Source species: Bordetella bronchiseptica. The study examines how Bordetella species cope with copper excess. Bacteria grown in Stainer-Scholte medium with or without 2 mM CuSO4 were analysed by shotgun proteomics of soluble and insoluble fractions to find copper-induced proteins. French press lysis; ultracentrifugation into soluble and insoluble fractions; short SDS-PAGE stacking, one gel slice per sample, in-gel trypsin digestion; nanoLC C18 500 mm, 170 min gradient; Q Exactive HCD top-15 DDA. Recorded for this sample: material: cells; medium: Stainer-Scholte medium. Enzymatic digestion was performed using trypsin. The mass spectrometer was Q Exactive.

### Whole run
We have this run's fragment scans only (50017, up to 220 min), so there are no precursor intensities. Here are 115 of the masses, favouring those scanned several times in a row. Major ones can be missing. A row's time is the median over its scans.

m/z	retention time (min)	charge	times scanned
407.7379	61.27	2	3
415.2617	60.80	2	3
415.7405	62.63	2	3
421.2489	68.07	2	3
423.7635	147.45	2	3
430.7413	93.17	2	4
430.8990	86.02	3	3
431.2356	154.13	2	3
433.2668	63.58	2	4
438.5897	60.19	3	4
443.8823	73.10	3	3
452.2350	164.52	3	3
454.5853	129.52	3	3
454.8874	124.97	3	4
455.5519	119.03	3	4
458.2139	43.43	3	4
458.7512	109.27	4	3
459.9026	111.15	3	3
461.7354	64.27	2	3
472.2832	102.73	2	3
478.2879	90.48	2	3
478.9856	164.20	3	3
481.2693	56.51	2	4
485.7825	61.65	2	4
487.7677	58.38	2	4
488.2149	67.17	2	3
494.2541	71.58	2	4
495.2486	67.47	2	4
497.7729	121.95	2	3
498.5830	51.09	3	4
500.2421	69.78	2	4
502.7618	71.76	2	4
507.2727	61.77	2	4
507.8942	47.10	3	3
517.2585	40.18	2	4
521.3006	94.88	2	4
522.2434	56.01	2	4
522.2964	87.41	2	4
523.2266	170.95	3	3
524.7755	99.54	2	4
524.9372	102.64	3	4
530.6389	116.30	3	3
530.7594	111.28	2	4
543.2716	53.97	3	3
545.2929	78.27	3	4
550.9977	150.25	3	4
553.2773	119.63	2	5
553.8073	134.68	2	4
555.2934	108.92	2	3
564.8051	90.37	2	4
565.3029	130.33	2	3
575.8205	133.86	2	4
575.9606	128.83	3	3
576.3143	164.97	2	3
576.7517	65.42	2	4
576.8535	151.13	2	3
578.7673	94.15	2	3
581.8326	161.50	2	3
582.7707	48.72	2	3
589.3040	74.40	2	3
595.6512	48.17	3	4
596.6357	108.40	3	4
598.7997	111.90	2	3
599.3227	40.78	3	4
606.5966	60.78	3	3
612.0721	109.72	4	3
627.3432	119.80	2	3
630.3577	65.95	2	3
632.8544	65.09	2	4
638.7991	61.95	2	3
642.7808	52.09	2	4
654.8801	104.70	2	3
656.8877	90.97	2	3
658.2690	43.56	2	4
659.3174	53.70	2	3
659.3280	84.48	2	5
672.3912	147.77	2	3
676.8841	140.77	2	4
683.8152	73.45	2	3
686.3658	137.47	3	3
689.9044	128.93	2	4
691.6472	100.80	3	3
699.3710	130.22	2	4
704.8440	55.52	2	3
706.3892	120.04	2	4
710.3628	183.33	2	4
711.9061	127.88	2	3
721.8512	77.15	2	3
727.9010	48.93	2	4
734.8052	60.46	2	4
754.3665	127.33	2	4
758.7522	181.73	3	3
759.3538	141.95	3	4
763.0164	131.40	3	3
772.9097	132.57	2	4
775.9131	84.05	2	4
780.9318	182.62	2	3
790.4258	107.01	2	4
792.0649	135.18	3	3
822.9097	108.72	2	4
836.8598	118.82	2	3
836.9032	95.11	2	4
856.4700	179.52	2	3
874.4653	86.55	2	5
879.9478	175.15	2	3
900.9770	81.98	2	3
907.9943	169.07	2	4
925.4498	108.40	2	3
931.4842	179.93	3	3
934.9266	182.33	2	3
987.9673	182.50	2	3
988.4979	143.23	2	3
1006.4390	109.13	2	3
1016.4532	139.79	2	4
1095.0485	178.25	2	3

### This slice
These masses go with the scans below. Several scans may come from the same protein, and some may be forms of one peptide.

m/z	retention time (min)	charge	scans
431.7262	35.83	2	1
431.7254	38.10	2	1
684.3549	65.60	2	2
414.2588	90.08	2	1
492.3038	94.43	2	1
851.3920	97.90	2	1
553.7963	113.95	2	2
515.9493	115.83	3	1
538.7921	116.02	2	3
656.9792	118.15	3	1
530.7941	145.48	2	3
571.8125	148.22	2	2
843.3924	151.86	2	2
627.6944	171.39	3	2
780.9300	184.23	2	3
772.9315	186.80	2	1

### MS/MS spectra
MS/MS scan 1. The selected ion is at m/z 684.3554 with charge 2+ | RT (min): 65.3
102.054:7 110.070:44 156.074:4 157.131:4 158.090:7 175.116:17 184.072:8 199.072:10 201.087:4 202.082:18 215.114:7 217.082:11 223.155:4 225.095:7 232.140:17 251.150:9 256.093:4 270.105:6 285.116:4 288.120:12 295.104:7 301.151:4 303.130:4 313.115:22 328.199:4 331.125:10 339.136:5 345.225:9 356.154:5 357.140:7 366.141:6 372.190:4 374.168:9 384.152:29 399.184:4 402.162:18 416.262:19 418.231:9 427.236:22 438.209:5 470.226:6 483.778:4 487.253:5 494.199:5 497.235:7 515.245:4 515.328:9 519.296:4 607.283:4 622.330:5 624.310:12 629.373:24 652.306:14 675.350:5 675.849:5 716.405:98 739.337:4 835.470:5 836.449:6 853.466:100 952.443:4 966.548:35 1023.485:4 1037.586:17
Interpretation: GGSEALHSNVALGR
Match probability: 99%
Lower-ranked matches: none
Assigned peaks: 102.054 [immonium E]; 110.070 [immonium H]; 158.090 [y1-NH3+]; 175.116 [y1+]; 184.072 [b3-H2O+]; 199.072 [int SE-H2O]; 201.087 [int EA]; 202.082 [b3+]; 215.114 [y2-NH3+]; 217.082 [int SE]; 223.155 [int LH-CO]; 232.140 [y2+]; 251.150 [int LH]; 288.120 [int SEA]; 301.151 [int SNV]; 303.130 [a4+]; 313.115 [b4-H2O+]; 328.199 [y3-NH3+]; 331.125 [b4+]; 345.225 [y3+]; 372.190 [int SNVA]; 374.168 [a5+]; 384.152 [b5-H2O+]; 402.162 [b5+]; 416.262 [y4+]; 418.231 [y8-H2O++]; 427.236 [y8++]; 438.209 [int HSNV]; 483.778 [y9++]; 487.253 [a6+]; 497.235 [b6-H2O+]; 515.245 [b6+]; 515.328 [y5+]; 519.296 [y10++]; 624.310 [a7+]; 629.373 [y6+]; 652.306 [b7+]; 675.350 [precursor-H2O++]; 675.849 [precursor-H2O++ 13C]; 716.405 [y7+]; 739.337 [b8+]; 853.466 [y8+]; 952.443 [b10+]; 966.548 [y9+]; 1023.485 [b11+]; 1037.586 [y10+]

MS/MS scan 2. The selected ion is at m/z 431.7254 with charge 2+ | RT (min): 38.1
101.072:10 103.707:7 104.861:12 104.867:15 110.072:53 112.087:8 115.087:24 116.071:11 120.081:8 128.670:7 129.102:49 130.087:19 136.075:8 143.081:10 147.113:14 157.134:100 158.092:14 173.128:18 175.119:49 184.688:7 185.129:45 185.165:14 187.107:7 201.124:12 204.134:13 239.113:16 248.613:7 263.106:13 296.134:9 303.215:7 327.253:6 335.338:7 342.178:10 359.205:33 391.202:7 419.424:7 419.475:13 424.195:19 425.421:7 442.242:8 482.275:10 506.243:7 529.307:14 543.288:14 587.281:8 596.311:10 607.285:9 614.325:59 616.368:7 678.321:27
Interpretation: ALATM[+15.9949]PSR
Match probability: 99%
Lower-ranked matches: none
Assigned peaks: 112.087 [immonium R-NH3]; 157.134 [a2+]; 158.092 [y1-NH3+]; 175.119 [y1+]; 185.129 [b2+]; 342.178 [y3-NH3+]; 359.205 [y3+]; 442.242 [y4-CH4SO+]; 506.243 [y4+]; 543.288 [y5-CH4SO+]; 607.285 [y5+]; 614.325 [y6-CH4SO+]; 678.321 [y6+]

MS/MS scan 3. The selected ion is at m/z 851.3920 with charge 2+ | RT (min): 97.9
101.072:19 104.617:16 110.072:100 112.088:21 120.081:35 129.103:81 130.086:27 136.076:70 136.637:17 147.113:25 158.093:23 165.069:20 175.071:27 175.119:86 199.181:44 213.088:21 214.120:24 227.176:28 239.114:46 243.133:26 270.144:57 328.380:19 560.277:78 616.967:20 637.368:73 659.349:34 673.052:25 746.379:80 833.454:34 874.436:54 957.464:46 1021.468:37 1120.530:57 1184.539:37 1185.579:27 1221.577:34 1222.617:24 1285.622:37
Interpretation: SSIETYM[+15.9949]QSVGEQAR
Match probability: 99%
Lower-ranked matches: none
Assigned peaks: 101.072 [immonium Q]; 112.088 [immonium R-NH3]; 136.076 [immonium Y]; 158.093 [y1-NH3+]; 175.071 [b2+]; 175.119 [y1+]; 270.144 [b3-H2O+]; 560.277 [y5+]; 659.349 [y6+]; 746.379 [y7+]; 874.436 [y8+]; 1021.468 [y9+]; 1120.530 [y10-CH4SO+]; 1184.539 [y10+]; 1221.577 [y11-CH4SO+]

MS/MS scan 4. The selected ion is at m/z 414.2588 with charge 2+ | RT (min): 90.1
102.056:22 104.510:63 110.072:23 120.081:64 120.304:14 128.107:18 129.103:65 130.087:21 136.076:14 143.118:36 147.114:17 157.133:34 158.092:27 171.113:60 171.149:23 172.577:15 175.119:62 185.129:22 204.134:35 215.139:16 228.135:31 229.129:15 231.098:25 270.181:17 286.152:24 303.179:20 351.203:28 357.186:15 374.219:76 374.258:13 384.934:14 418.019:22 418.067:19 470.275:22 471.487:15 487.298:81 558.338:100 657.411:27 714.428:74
Interpretation: LGVALAGAR
Match probability: 99%
Lower-ranked matches: none
Assigned peaks: 143.118 [a2+]; 157.133 [int AL-CO]; 158.092 [y1-NH3+]; 171.113 [b2+]; 175.119 [y1+]; 185.129 [int AL]; 228.135 [int GVA]; 229.129 [y2-NH3+]; 270.181 [b3+]; 286.152 [y3-NH3+]; 303.179 [y3+]; 357.186 [y4-NH3+]; 374.219 [y4+]; 470.275 [y5-NH3+]; 487.298 [y5+]; 558.338 [y6+]; 657.411 [y7+]; 714.428 [y8+]

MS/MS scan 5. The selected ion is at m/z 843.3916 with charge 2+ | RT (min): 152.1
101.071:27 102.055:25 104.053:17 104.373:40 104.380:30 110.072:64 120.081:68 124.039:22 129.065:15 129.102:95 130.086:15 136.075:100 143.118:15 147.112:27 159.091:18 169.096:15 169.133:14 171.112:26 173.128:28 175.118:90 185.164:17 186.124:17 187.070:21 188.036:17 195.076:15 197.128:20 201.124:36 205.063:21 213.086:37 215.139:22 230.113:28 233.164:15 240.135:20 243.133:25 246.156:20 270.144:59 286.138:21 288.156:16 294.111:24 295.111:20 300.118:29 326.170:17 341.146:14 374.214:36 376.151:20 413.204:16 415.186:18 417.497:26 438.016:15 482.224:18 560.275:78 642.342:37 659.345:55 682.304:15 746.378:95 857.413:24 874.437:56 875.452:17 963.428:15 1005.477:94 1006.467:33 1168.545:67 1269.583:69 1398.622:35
Relative to scan 3, this peptide measures about 16.00 Da lighter. Recurring here: scan 3's y1+, y5+, y6+, y7+ and y8+. Moved by the same mass: that scan's y9+ to 1005.477, y10+ to 1168.545.
Interpretation: SSIETYMQSVGEQAR
Match probability: 99%
Lower-ranked matches: none
Assigned peaks: 101.071 [immonium Q]; 102.055 [immonium E]; 104.053 [immonium M]; 136.075 [immonium Y]; 173.128 [int SI-CO]; 175.118 [y1+]; 187.070 [int GE]; 201.124 [int SI]; 215.139 [int IE-CO]; 243.133 [int IE]; 246.156 [y2+]; 270.144 [b3-H2O+]; 286.138 [int VGE]; 288.156 [b3+]; 295.111 [int YM]; 374.214 [y3+]; 560.275 [y5+]; 659.345 [y6+]; 746.378 [y7+]; 857.413 [y8-NH3+]; 874.437 [y8+]; 1005.477 [y9+]; 1168.545 [y10+]; 1269.583 [y11+]; 1398.622 [y12+]

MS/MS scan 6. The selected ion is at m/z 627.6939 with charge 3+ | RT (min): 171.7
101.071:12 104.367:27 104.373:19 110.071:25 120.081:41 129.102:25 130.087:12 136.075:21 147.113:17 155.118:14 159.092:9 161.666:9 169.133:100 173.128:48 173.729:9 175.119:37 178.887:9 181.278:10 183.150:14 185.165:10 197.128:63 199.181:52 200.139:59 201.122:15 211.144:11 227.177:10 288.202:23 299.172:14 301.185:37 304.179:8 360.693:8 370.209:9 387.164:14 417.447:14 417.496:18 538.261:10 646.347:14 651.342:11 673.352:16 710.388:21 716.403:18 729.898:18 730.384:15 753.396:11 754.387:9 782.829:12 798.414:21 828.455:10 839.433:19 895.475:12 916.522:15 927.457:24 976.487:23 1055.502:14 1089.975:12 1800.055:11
Interpretation: LLPVLGQALHEHGVELR
Match probability: 99%
Lower-ranked matches: none
Assigned peaks: 101.071 [immonium Q]; 110.071 [immonium H]; 175.119 [y1+]; 199.181 [a2+]; 227.177 [b2+]; 288.202 [y2+]; 299.172 [int LGQ]; 370.209 [int LGQA]; 673.352 [y12++]; 710.388 [y6+]; 729.898 [y13++]; 839.433 [y7+]; 976.487 [y8+]

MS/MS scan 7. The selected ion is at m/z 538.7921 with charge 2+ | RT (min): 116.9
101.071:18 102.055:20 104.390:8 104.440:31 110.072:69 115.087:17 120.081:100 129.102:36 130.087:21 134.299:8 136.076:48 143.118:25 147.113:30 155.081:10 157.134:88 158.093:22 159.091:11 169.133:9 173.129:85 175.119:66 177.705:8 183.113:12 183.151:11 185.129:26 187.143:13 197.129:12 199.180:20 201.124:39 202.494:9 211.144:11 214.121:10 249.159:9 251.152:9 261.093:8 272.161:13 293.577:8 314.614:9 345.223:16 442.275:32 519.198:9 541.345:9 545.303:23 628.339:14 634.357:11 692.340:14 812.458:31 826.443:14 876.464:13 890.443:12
Interpretation: SIALM[+15.9949]AEGLR
Match probability: 99%
Lower-ranked matches: none
Assigned peaks: 102.055 [immonium E]; 158.093 [y1-NH3+]; 173.129 [a2+]; 175.119 [y1+]; 183.113 [b2-H2O+]; 201.124 [b2+]; 272.161 [b3+]; 345.223 [y3+]; 545.303 [y5+]; 628.339 [y6-CH4SO+]; 692.340 [y6+]; 812.458 [y8-CH4SO+]; 876.464 [y8+]

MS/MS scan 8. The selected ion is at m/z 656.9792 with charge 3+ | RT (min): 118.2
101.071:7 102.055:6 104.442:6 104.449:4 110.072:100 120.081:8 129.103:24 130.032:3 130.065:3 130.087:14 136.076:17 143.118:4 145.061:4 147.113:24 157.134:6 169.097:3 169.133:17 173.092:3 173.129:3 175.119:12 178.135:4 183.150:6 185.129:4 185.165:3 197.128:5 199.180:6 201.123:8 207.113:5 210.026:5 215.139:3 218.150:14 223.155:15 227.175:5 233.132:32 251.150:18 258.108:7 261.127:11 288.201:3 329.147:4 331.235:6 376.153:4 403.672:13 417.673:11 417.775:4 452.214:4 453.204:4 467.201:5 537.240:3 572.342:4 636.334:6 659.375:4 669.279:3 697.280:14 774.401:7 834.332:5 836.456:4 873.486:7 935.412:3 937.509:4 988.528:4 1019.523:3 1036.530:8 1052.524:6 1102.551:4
Interpretation: HLDGNC[+57.0215]HVYVDAAADLAK
Match probability: 99%
Lower-ranked matches: none
Assigned peaks: 110.072 [immonium H]; 129.103 [y1-H2O+]; 130.087 [y1-NH3+]; 136.076 [immonium Y]; 147.113 [y1+]; 157.134 [int LA-CO]; 185.129 [int LA]; 201.123 [y2-NH3+]; 218.150 [y2+]; 223.155 [a2+]; 251.150 [b2+]; 258.108 [int DAA]; 329.147 [int DAAA]; 331.235 [y3+]; 417.673 [b7++]; 467.201 [b8++]; 537.240 [b5+]; 659.375 [y7+]; 669.279 [a6+]; 697.280 [b6+]; 774.401 [y8+]; 834.332 [b7+]; 1036.530 [y10+]
Likely co-fragmented peptide: M[+15.9949]LDTTVALM[+15.9949]SAK (2+, m/z 656.83): 261.127 [b2+]; 376.153 [b3+]; 836.456 [y8+]; 937.509 [y9+]; 1052.524 [y10+]

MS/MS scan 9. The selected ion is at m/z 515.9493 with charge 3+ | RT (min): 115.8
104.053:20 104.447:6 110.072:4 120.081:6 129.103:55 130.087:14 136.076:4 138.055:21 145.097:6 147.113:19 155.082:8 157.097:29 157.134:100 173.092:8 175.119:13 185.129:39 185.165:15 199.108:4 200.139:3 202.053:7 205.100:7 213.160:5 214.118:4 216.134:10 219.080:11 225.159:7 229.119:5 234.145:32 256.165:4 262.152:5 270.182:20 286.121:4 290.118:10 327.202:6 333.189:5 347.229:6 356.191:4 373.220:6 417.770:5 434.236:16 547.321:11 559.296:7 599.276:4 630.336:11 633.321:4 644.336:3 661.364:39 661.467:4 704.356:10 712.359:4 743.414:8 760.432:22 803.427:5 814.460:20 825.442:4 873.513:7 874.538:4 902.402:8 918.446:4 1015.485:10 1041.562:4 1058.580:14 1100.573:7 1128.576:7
Interpretation: ALATMPSREELLSK
Match probability: 90%
Lower-ranked matches: none
Assigned peaks: 104.053 [immonium M]; 129.103 [y1-H2O+]; 130.087 [y1-NH3+]; 147.113 [y1+]; 157.134 [a2+]; 185.129 [b2+]; 216.134 [y2-H2O+]; 234.145 [y2+]; 256.165 [b3+]; 347.229 [y3+]; 599.276 [int PSREE]; 712.359 [int PSREEL]; 1041.562 [y9-NH3+]; 1058.580 [y9+]
Likely co-fragmented peptide: GVLVNITASR (2+, m/z 515.31): 157.097 [b2+]; 175.119 [y1+]; 262.152 [y2+]; 270.182 [b3+]; 333.189 [y3+]; 434.236 [y4+]; 547.321 [y5+]; 661.364 [y6+]; 760.432 [y7+]; 873.513 [y8+]

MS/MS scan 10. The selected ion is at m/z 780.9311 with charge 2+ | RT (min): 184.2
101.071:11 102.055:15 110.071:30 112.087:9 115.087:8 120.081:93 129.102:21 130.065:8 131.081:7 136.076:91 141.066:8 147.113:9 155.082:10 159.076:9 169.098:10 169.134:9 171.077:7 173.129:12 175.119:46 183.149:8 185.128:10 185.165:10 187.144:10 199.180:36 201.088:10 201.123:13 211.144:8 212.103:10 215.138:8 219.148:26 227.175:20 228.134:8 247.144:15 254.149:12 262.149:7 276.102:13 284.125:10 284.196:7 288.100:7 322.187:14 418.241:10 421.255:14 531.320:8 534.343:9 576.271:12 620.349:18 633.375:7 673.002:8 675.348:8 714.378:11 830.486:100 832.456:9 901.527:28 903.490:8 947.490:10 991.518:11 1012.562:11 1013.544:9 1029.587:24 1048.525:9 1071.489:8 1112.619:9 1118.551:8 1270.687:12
Interpretation: LLGTM[+15.9949]QAPIAQFVR
Match probability: 99%
Lower-ranked matches: none
Assigned peaks: 101.071 [immonium Q]; 112.087 [immonium R-NH3]; 120.081 [immonium F]; 175.119 [y1+]; 199.180 [a2+]; 227.175 [b2+]; 284.196 [b3+]; 421.255 [y3+]; 620.349 [y5+]; 830.486 [y7+]; 901.527 [y8+]; 1029.587 [y9+]; 1112.619 [y10-CH4SO+]; 1270.687 [y12-CH4SO+]
Likely co-fragmented peptide: VQDEAGHGLYLYSAAETLGVSR (3+, m/z 779.39): 228.134 [b2+]; 262.149 [y2+]; 418.241 [y4+]; 531.320 [y5+]; 832.456 [y8+]; 903.490 [y9+]

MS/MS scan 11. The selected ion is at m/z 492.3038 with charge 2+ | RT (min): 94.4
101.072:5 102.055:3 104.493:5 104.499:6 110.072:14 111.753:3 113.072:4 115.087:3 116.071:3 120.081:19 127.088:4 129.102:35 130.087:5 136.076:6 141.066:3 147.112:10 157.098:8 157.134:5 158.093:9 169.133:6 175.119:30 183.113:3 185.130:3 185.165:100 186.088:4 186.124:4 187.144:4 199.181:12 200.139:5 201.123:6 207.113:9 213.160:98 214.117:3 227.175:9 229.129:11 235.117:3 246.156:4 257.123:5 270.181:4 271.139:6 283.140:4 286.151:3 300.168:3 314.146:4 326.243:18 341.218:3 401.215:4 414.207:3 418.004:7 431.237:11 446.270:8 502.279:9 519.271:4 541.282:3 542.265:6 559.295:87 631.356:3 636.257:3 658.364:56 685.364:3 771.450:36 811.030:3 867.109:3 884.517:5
Interpretation: VLLVGAGGAAR
Match probability: 99%
Lower-ranked matches: none
Assigned peaks: 129.102 [int VG-CO]; 157.098 [int VG]; 158.093 [y1-NH3+]; 175.119 [y1+]; 185.165 [a2+]; 186.088 [int GAG]; 199.181 [int LL-CO]; 213.160 [b2+]; 227.175 [int LL]; 229.129 [y2-NH3+]; 246.156 [y2+]; 257.123 [int AGGA]; 270.181 [int LVG]; 300.168 [y3-NH3+]; 326.243 [b3+]; 341.218 [int LVGA]; 414.207 [y5-NH3+]; 431.237 [y5+]; 502.279 [y6+]; 542.265 [y7-NH3+]; 559.295 [y7+]; 658.364 [y8+]; 771.450 [y9+]

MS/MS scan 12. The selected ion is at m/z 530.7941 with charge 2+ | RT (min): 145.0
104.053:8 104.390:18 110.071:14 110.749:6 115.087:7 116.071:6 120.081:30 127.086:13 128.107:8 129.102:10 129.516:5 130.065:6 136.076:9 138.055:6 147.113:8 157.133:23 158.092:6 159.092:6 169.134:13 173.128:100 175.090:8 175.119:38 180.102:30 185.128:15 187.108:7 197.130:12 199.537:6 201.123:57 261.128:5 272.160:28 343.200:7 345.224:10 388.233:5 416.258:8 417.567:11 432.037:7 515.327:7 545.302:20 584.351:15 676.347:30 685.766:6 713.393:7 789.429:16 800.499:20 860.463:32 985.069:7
Relative to scan 7, the neutral mass is about 16.00 Da lighter. The peaks in common include scan 7's b2+, b3+, y1+, y3+ and y5+. Shifted by that mass: scan 7's y6+ to 676.347, y8+ to 860.463.
Interpretation: SIALMAEGLR
Match probability: 99%
Lower-ranked matches: none
Assigned peaks: 104.053 [immonium M]; 157.133 [int IA-CO]; 158.092 [y1-NH3+]; 173.128 [a2+]; 175.119 [y1+]; 185.128 [int IA]; 201.123 [b2+]; 272.160 [b3+]; 345.224 [y3+]; 545.302 [y5+]; 676.347 [y6+]; 789.429 [y7+]; 860.463 [y8+]

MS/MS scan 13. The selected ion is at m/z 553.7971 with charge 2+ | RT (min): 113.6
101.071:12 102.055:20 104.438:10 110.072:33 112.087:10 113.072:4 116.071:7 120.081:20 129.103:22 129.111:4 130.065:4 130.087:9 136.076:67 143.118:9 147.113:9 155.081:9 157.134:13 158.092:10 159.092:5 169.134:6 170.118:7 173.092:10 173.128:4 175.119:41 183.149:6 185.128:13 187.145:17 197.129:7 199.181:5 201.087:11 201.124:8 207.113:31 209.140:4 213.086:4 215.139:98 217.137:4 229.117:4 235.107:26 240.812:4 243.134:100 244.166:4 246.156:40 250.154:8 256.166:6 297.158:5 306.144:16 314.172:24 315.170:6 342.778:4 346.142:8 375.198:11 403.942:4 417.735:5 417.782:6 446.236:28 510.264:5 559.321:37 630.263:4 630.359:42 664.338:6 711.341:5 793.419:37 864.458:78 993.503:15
Interpretation: LEAYALAEAR
Match probability: 99%
Lower-ranked matches: none
Assigned peaks: 102.055 [immonium E]; 112.087 [immonium R-NH3]; 136.076 [immonium Y]; 157.134 [int AL-CO]; 158.092 [y1-NH3+]; 173.092 [int EA-CO]; 175.119 [y1+]; 185.128 [int AL]; 201.087 [int EA]; 207.113 [int AY-CO]; 215.139 [a2+]; 235.107 [int AY]; 243.134 [b2+]; 246.156 [y2+]; 256.166 [int ALA]; 306.144 [int AYA]; 314.172 [b3+]; 375.198 [y3+]; 446.236 [y4+]; 559.321 [y5+]; 630.359 [y6+]; 793.419 [y7+]; 864.458 [y8+]; 993.503 [y9+]

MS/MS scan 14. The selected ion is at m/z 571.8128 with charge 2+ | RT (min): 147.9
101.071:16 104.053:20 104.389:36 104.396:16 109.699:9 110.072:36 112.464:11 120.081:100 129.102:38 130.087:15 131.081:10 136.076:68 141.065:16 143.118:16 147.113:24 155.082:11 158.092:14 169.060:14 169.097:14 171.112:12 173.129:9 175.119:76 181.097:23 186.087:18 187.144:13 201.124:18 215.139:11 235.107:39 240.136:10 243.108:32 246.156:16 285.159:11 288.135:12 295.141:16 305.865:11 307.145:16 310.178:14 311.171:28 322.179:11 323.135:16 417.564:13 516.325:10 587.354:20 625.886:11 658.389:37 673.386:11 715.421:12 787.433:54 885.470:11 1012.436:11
Interpretation: ANGLEAALLDR
Match probability: 99%
Lower-ranked matches: none
Assigned peaks: 158.092 [a2+]; 169.060 [b2-NH3+]; 175.119 [y1+]; 186.087 [b2+]; 243.108 [b3+]; 587.354 [y5+]; 658.389 [y6+]; 787.433 [y7+]

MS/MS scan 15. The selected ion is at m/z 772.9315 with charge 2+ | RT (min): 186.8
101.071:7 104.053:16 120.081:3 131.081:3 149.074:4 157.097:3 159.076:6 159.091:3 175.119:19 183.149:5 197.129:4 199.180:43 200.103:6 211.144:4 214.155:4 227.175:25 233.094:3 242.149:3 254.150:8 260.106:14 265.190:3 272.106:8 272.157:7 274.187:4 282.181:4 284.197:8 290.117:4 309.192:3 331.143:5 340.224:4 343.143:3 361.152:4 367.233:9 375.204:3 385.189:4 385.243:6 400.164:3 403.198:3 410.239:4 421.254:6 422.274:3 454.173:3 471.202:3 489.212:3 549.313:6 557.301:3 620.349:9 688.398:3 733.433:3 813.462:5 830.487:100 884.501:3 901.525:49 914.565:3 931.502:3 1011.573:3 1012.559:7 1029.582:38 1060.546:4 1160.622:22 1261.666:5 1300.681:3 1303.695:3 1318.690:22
Compared with scan 10, this peptide measures about 16.00 Da lighter. The peaks in common include that scan's b2+, b3+, y1+, y3+, y5+, y7+, y8+ and y9+.
Interpretation: LLGTMQAPIAQFVR
Match probability: 99%
Lower-ranked matches: none
Assigned peaks: 101.071 [immonium Q]; 104.053 [immonium M]; 120.081 [immonium F]; 131.081 [int GT-CO]; 159.076 [int GT]; 175.119 [y1+]; 183.149 [int PI-CO]; 199.180 [a2+]; 200.103 [int QA]; 211.144 [int PI]; 227.175 [b2+]; 233.094 [int TM]; 260.106 [int MQ]; 272.106 [int GTM-H2O]; 274.187 [y2+]; 282.181 [int API]; 284.197 [b3+]; 290.117 [int GTM]; 331.143 [int MQA]; 343.143 [int TMQ-H2O]; 361.152 [int TMQ]; 367.233 [b4-H2O+]; 375.204 [int QFV]; 385.243 [b4+]; 403.198 [int LGTM]; 410.239 [int QAPI]; 421.254 [y3+]; 549.313 [y4+]; 620.349 [y5+]; 733.433 [y6+]; 813.462 [y7-NH3+]; 830.487 [y7+]; 884.501 [y8-NH3+]; 901.525 [y8+]; 1012.559 [y9-NH3+]; 1029.582 [y9+]; 1160.622 [y10+]; 1261.666 [y11+]; 1300.681 [y12-H2O+]; 1318.690 [y12+]

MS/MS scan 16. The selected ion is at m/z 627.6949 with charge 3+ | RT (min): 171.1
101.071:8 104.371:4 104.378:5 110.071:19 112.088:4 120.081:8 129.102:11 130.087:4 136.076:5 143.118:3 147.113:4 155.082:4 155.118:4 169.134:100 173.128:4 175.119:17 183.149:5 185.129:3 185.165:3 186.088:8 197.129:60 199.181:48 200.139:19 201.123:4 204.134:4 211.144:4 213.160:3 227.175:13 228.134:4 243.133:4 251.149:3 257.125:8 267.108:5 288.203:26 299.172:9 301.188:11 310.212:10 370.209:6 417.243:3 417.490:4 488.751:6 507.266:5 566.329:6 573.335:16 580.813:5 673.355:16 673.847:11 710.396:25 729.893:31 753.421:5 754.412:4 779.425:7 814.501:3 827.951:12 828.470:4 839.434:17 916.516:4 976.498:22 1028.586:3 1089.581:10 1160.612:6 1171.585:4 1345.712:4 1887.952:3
The same precursor as scan 6. Recurring here: scan 6's b2+, y1+, y2+, y6+, y7+, y8+, y12++ and y13++.
Interpretation: LLPVLGQALHEHGVELR
Match probability: 99%
Lower-ranked matches: none
Assigned peaks: 101.071 [immonium Q]; 110.071 [immonium H]; 112.088 [immonium R-NH3]; 169.134 [int PV-CO]; 175.119 [y1+]; 183.149 [int LP-CO]; 185.129 [int AL]; 185.165 [int VL-CO]; 186.088 [int GQ]; 197.129 [int PV]; 199.181 [a2+]; 211.144 [int LP]; 213.160 [int VL]; 227.175 [b2+]; 243.133 [int EL]; 251.149 [int LH]; 257.125 [int GQA]; 267.108 [int HE]; 288.203 [y2+]; 299.172 [int LGQ]; 310.212 [int LPV]; 370.209 [int LGQA]; 417.243 [y3+]; 488.751 [y8++]; 566.329 [int PVLGQA]; 573.335 [y5+]; 580.813 [y10++]; 673.355 [y12++]; 710.396 [y6+]; 729.893 [y13++]; 779.425 [y14++]; 827.951 [y15++]; 839.434 [y7+]; 976.498 [y8+]; 1089.581 [y9+]; 1160.612 [y10+]; 1345.712 [y12+]

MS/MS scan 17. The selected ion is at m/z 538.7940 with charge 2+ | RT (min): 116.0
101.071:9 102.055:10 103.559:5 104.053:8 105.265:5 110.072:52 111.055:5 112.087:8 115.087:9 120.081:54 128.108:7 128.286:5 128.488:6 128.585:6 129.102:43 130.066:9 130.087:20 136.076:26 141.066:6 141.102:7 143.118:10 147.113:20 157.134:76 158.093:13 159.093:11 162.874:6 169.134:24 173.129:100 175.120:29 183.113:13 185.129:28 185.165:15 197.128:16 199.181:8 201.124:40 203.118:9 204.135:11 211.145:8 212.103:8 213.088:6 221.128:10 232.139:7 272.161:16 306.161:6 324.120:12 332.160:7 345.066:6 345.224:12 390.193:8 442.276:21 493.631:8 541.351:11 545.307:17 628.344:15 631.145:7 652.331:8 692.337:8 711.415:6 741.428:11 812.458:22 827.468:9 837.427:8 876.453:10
Same precursor as scan 7. Shared peaks include that scan's b2+, b3+, y1+, y3+, y5+, y6+ and y8+.
Interpretation: SIALM[+15.9949]AEGLR
Match probability: 99%
Lower-ranked matches: none
Assigned peaks: 102.055 [immonium E]; 104.053 [immonium M]; 112.087 [immonium R-NH3]; 158.093 [y1-NH3+]; 173.129 [a2+]; 175.120 [y1+]; 183.113 [b2-H2O+]; 201.124 [b2+]; 272.161 [b3+]; 345.224 [y3+]; 545.307 [y5+]; 628.344 [y6-CH4SO+]; 692.337 [y6+]; 741.428 [y7-CH4SO+]; 812.458 [y8-CH4SO+]; 876.453 [y8+]

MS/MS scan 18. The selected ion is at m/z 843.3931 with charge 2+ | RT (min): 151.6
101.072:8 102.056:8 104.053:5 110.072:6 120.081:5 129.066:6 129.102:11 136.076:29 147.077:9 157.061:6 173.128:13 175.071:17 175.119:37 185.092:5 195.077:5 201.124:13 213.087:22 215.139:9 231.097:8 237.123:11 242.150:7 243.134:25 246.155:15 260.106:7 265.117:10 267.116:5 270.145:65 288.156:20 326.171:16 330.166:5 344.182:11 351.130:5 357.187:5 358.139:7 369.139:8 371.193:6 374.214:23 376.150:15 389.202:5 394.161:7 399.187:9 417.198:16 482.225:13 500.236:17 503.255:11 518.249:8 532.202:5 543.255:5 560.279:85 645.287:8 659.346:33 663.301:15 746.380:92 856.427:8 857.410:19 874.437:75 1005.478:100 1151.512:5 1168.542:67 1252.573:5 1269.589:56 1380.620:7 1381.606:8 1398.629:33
The same precursor as scan 5. The peaks in common include scan 5's y5+, y6+, y7+, y8+, y9+, y10+, y11+ and y12+.
Interpretation: SSIETYMQSVGEQAR
Match probability: 99%
Lower-ranked matches: none
Assigned peaks: 101.072 [immonium Q]; 102.056 [immonium E]; 104.053 [immonium M]; 136.076 [immonium Y]; 147.077 [a2+]; 157.061 [b2-H2O+]; 173.128 [int SI-CO]; 175.071 [b2+]; 175.119 [y1+]; 201.124 [int SI]; 213.087 [int ET-H2O]; 215.139 [int IE-CO]; 231.097 [int ET]; 237.123 [int TY-CO]; 243.134 [int IE]; 246.155 [y2+]; 260.106 [int MQ]; 265.117 [int TY]; 270.145 [b3-H2O+]; 288.156 [b3+]; 326.171 [int IET-H2O]; 330.166 [int SIE]; 344.182 [int IET]; 357.187 [y3-NH3+]; 374.214 [y3+]; 376.150 [int ETY-H2O]; 389.202 [a4+]; 394.161 [int ETY]; 399.187 [b4-H2O+]; 417.198 [b4+]; 500.236 [b5-H2O+]; 503.255 [y4+]; 518.249 [b5+]; 543.255 [y5-NH3+]; 560.279 [y5+]; 659.346 [y6+]; 663.301 [b6-H2O+]; 746.380 [y7+]; 856.427 [y8-H2O+]; 857.410 [y8-NH3+]; 874.437 [y8+]; 1005.478 [y9+]; 1151.512 [y10-NH3+]; 1168.542 [y10+]; 1252.573 [y11-NH3+]; 1269.589 [y11+]; 1380.620 [y12-H2O+]; 1381.606 [y12-NH3+]; 1398.629 [y12+]

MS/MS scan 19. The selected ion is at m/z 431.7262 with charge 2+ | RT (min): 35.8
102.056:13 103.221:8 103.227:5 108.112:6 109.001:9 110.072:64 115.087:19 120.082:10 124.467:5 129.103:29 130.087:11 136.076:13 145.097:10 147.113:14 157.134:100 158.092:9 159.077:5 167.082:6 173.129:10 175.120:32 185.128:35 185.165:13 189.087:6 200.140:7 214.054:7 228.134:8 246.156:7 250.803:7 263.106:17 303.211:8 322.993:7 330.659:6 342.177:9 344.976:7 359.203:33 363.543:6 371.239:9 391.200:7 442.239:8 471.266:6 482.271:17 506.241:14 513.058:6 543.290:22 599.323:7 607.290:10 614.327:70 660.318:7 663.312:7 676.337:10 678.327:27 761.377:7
Same precursor as scan 2, but 2 min earlier. Shared peaks include that scan's b2+, y1+, y3+, y4+, y5+ and y6+.
Interpretation: ALATM[+15.9949]PSR
Match probability: 99%
Lower-ranked matches: none
Assigned peaks: 157.134 [a2+]; 158.092 [y1-NH3+]; 175.120 [y1+]; 185.128 [b2+]; 330.659 [y6-H2O++]; 342.177 [y3-NH3+]; 359.203 [y3+]; 442.239 [y4-CH4SO+]; 506.241 [y4+]; 543.290 [y5-CH4SO+]; 607.290 [y5+]; 614.327 [y6-CH4SO+]; 660.318 [y6-H2O+]; 678.327 [y6+]

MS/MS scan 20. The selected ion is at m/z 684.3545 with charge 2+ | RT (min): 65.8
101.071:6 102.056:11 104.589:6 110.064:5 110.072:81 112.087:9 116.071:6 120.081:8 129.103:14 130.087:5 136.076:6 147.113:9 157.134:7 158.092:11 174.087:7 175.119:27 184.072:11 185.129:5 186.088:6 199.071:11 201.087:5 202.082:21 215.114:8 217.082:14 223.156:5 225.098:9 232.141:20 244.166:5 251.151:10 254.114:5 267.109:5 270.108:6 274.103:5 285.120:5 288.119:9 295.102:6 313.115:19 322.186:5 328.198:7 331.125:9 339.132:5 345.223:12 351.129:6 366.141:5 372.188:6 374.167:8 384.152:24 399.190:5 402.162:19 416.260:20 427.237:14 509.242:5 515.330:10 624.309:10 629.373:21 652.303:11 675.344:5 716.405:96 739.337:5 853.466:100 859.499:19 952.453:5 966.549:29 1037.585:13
Same precursor as scan 1. Recurring here: that scan's y4+, y5+, y6+, y7+, y8+, y8++, y9+ and y10+.
Interpretation: GGSEALHSNVALGR
Match probability: 99%
Lower-ranked matches: none
Assigned peaks: 102.056 [immonium E]; 110.072 [immonium H]; 112.087 [immonium R-NH3]; 157.134 [int AL-CO]; 158.092 [y1-NH3+]; 174.087 [a3+]; 175.119 [y1+]; 184.072 [b3-H2O+]; 185.129 [int AL]; 199.071 [int SE-H2O]; 201.087 [int EA]; 202.082 [b3+]; 215.114 [y2-NH3+]; 217.082 [int SE]; 223.156 [int LH-CO]; 225.098 [int HS]; 232.141 [y2+]; 251.151 [int LH]; 270.108 [int SEA-H2O]; 274.103 [int GSE]; 288.119 [int SEA]; 313.115 [b4-H2O+]; 322.186 [int ALH]; 328.198 [y3-NH3+]; 331.125 [b4+]; 345.223 [y3+]; 372.188 [int SNVA]; 374.167 [a5+]; 384.152 [b5-H2O+]; 402.162 [b5+]; 416.260 [y4+]; 427.237 [y8++]; 515.330 [y5+]; 624.309 [a7+]; 629.373 [y6+]; 652.303 [b7+]; 675.344 [precursor-H2O++]; 716.405 [y7+]; 739.337 [b8+]; 853.466 [y8+]; 952.453 [b10+]; 966.549 [y9+]; 1037.585 [y10+]

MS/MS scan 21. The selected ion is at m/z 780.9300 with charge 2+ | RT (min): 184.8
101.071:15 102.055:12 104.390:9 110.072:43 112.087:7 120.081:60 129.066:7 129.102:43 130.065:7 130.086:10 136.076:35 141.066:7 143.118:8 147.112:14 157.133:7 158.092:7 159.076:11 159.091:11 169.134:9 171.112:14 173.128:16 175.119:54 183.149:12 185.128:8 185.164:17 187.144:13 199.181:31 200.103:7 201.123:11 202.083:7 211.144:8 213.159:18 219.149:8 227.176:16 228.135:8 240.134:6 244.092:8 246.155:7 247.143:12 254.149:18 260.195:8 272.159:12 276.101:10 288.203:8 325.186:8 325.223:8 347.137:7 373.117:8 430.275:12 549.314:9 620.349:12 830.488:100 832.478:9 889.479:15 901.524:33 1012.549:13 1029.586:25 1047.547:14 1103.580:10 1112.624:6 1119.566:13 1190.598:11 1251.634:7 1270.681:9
Same precursor as scan 10. The peaks in common include that scan's b2+, y1+, y5+, y7+, y8+ and y9+.
Interpretation: LLGTM[+15.9949]QAPIAQFVR
Match probability: 99%
Lower-ranked matches: none
Assigned peaks: 101.071 [immonium Q]; 112.087 [immonium R-NH3]; 120.081 [immonium F]; 158.092 [y1-NH3+]; 175.119 [y1+]; 199.181 [a2+]; 227.176 [b2+]; 254.149 [int LGT-H2O]; 272.159 [int LGT]; 347.137 [int M[+15.9949]QA]; 549.314 [y4+]; 620.349 [y5+]; 830.488 [y7+]; 901.524 [y8+]; 1012.549 [b10+]; 1029.586 [y9+]; 1112.624 [y10-CH4SO+]

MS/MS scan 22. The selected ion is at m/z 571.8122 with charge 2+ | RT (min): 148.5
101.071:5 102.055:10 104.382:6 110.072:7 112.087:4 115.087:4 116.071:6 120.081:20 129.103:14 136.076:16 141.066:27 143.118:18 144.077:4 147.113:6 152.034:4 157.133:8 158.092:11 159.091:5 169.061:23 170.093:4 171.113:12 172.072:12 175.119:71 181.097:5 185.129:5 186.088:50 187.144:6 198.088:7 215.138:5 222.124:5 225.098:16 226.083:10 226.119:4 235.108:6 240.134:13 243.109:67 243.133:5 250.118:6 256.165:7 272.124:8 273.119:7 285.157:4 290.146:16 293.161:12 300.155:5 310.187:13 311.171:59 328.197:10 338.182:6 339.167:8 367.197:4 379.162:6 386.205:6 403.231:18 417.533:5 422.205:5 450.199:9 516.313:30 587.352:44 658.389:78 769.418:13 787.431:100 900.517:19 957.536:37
Same precursor as scan 14. The peaks in common include that scan's b2+, b3+, y1+, y5+, y6+ and y7+.
Interpretation: ANGLEAALLDR
Match probability: 99%
Lower-ranked matches: none
Assigned peaks: 102.055 [immonium E]; 112.087 [immonium R-NH3]; 143.118 [int GL-CO]; 144.077 [int NG-CO]; 157.133 [int AL-CO]; 158.092 [a2+]; 169.061 [b2-NH3+]; 171.113 [int GL]; 172.072 [int NG]; 175.119 [y1+]; 185.129 [int AL]; 186.088 [b2+]; 215.138 [int LE-CO]; 225.098 [b3-H2O+]; 226.083 [b3-NH3+]; 243.109 [b3+]; 243.133 [int LE]; 256.165 [int AAL]; 272.124 [int EAA]; 273.119 [y2-NH3+]; 285.157 [int NGL]; 290.146 [y2+]; 300.155 [int GLE]; 338.182 [b4-H2O+]; 339.167 [b4-NH3+]; 386.205 [y3-NH3+]; 403.231 [y3+]; 516.313 [y4+]; 587.352 [y5+]; 658.389 [y6+]; 769.418 [y7-H2O+]; 787.431 [y7+]; 900.517 [y8+]; 957.536 [y9+]

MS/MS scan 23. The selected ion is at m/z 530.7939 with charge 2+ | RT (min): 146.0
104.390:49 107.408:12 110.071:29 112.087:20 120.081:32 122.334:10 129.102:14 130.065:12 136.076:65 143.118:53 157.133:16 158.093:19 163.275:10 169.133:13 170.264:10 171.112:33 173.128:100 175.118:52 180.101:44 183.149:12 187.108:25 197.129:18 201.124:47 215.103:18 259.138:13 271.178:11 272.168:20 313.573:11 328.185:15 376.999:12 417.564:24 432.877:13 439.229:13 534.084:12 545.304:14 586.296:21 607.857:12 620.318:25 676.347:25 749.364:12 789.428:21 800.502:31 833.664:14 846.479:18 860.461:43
Same precursor as scan 12. Recurring here: scan 12's b2+, y1+, y5+, y6+, y7+ and y8+.
Interpretation: SIALMAEGLR
Match probability: 99%
Lower-ranked matches: none
Assigned peaks: 112.087 [immonium R-NH3]; 158.093 [y1-NH3+]; 173.128 [a2+]; 175.118 [y1+]; 201.124 [b2+]; 271.178 [y2-NH3+]; 545.304 [y5+]; 676.347 [y6+]; 789.428 [y7+]; 860.461 [y8+]

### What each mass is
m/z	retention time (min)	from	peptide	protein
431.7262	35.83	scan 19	ALATM[+15.9949]PSR	rplJ
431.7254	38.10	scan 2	ALATM[+15.9949]PSR	rplJ
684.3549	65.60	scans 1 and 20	GGSEALHSNVALGR	proA
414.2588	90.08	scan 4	LGVALAGAR	aroE
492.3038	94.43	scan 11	VLLVGAGGAAR	aroE
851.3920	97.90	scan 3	SSIETYM[+15.9949]QSVGEQAR	proA
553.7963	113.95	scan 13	LEAYALAEAR	aroE
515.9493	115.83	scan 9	ALATMPSREELLSK	rplJ
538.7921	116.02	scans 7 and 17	SIALM[+15.9949]AEGLR	proA
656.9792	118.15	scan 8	HLDGNC[+57.0215]HVYVDAAADLAK	proA
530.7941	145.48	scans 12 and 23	SIALMAEGLR	proA
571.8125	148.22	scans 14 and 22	ANGLEAALLDR	proA
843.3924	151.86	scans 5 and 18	SSIETYMQSVGEQAR	proA
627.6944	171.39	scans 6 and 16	LLPVLGQALHEHGVELR	proA
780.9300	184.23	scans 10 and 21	LLGTM[+15.9949]QAPIAQFVR	rplJ
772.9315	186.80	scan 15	LLGTMQAPIAQFVR	rplJ

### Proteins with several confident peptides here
- Scans 1, 3, 5, 6, 7, 8, 12, 14, 16, 17, 18, 20, 22 and 23: 6 peptides of Gamma-glutamyl phosphate reductase (proA, Q7WH30). These scans cover residues 2-16, 61-71, 78-87, 150-163, 226-243 and 275-291 of its 419 residues.
- Scans 2, 9, 10, 15, 19 and 21: 3 peptides of Large ribosomal subunit protein uL10 (rplJ, Q7WRE1). These scans cover residues 124-151 of its 174 residues.
- Scans 4, 11 and 13: 3 peptides of Shikimate dehydrogenase (NADP(+)) (aroE, Q7WF83). These scans cover residues 72-81 and 119-138 of its 287 residues.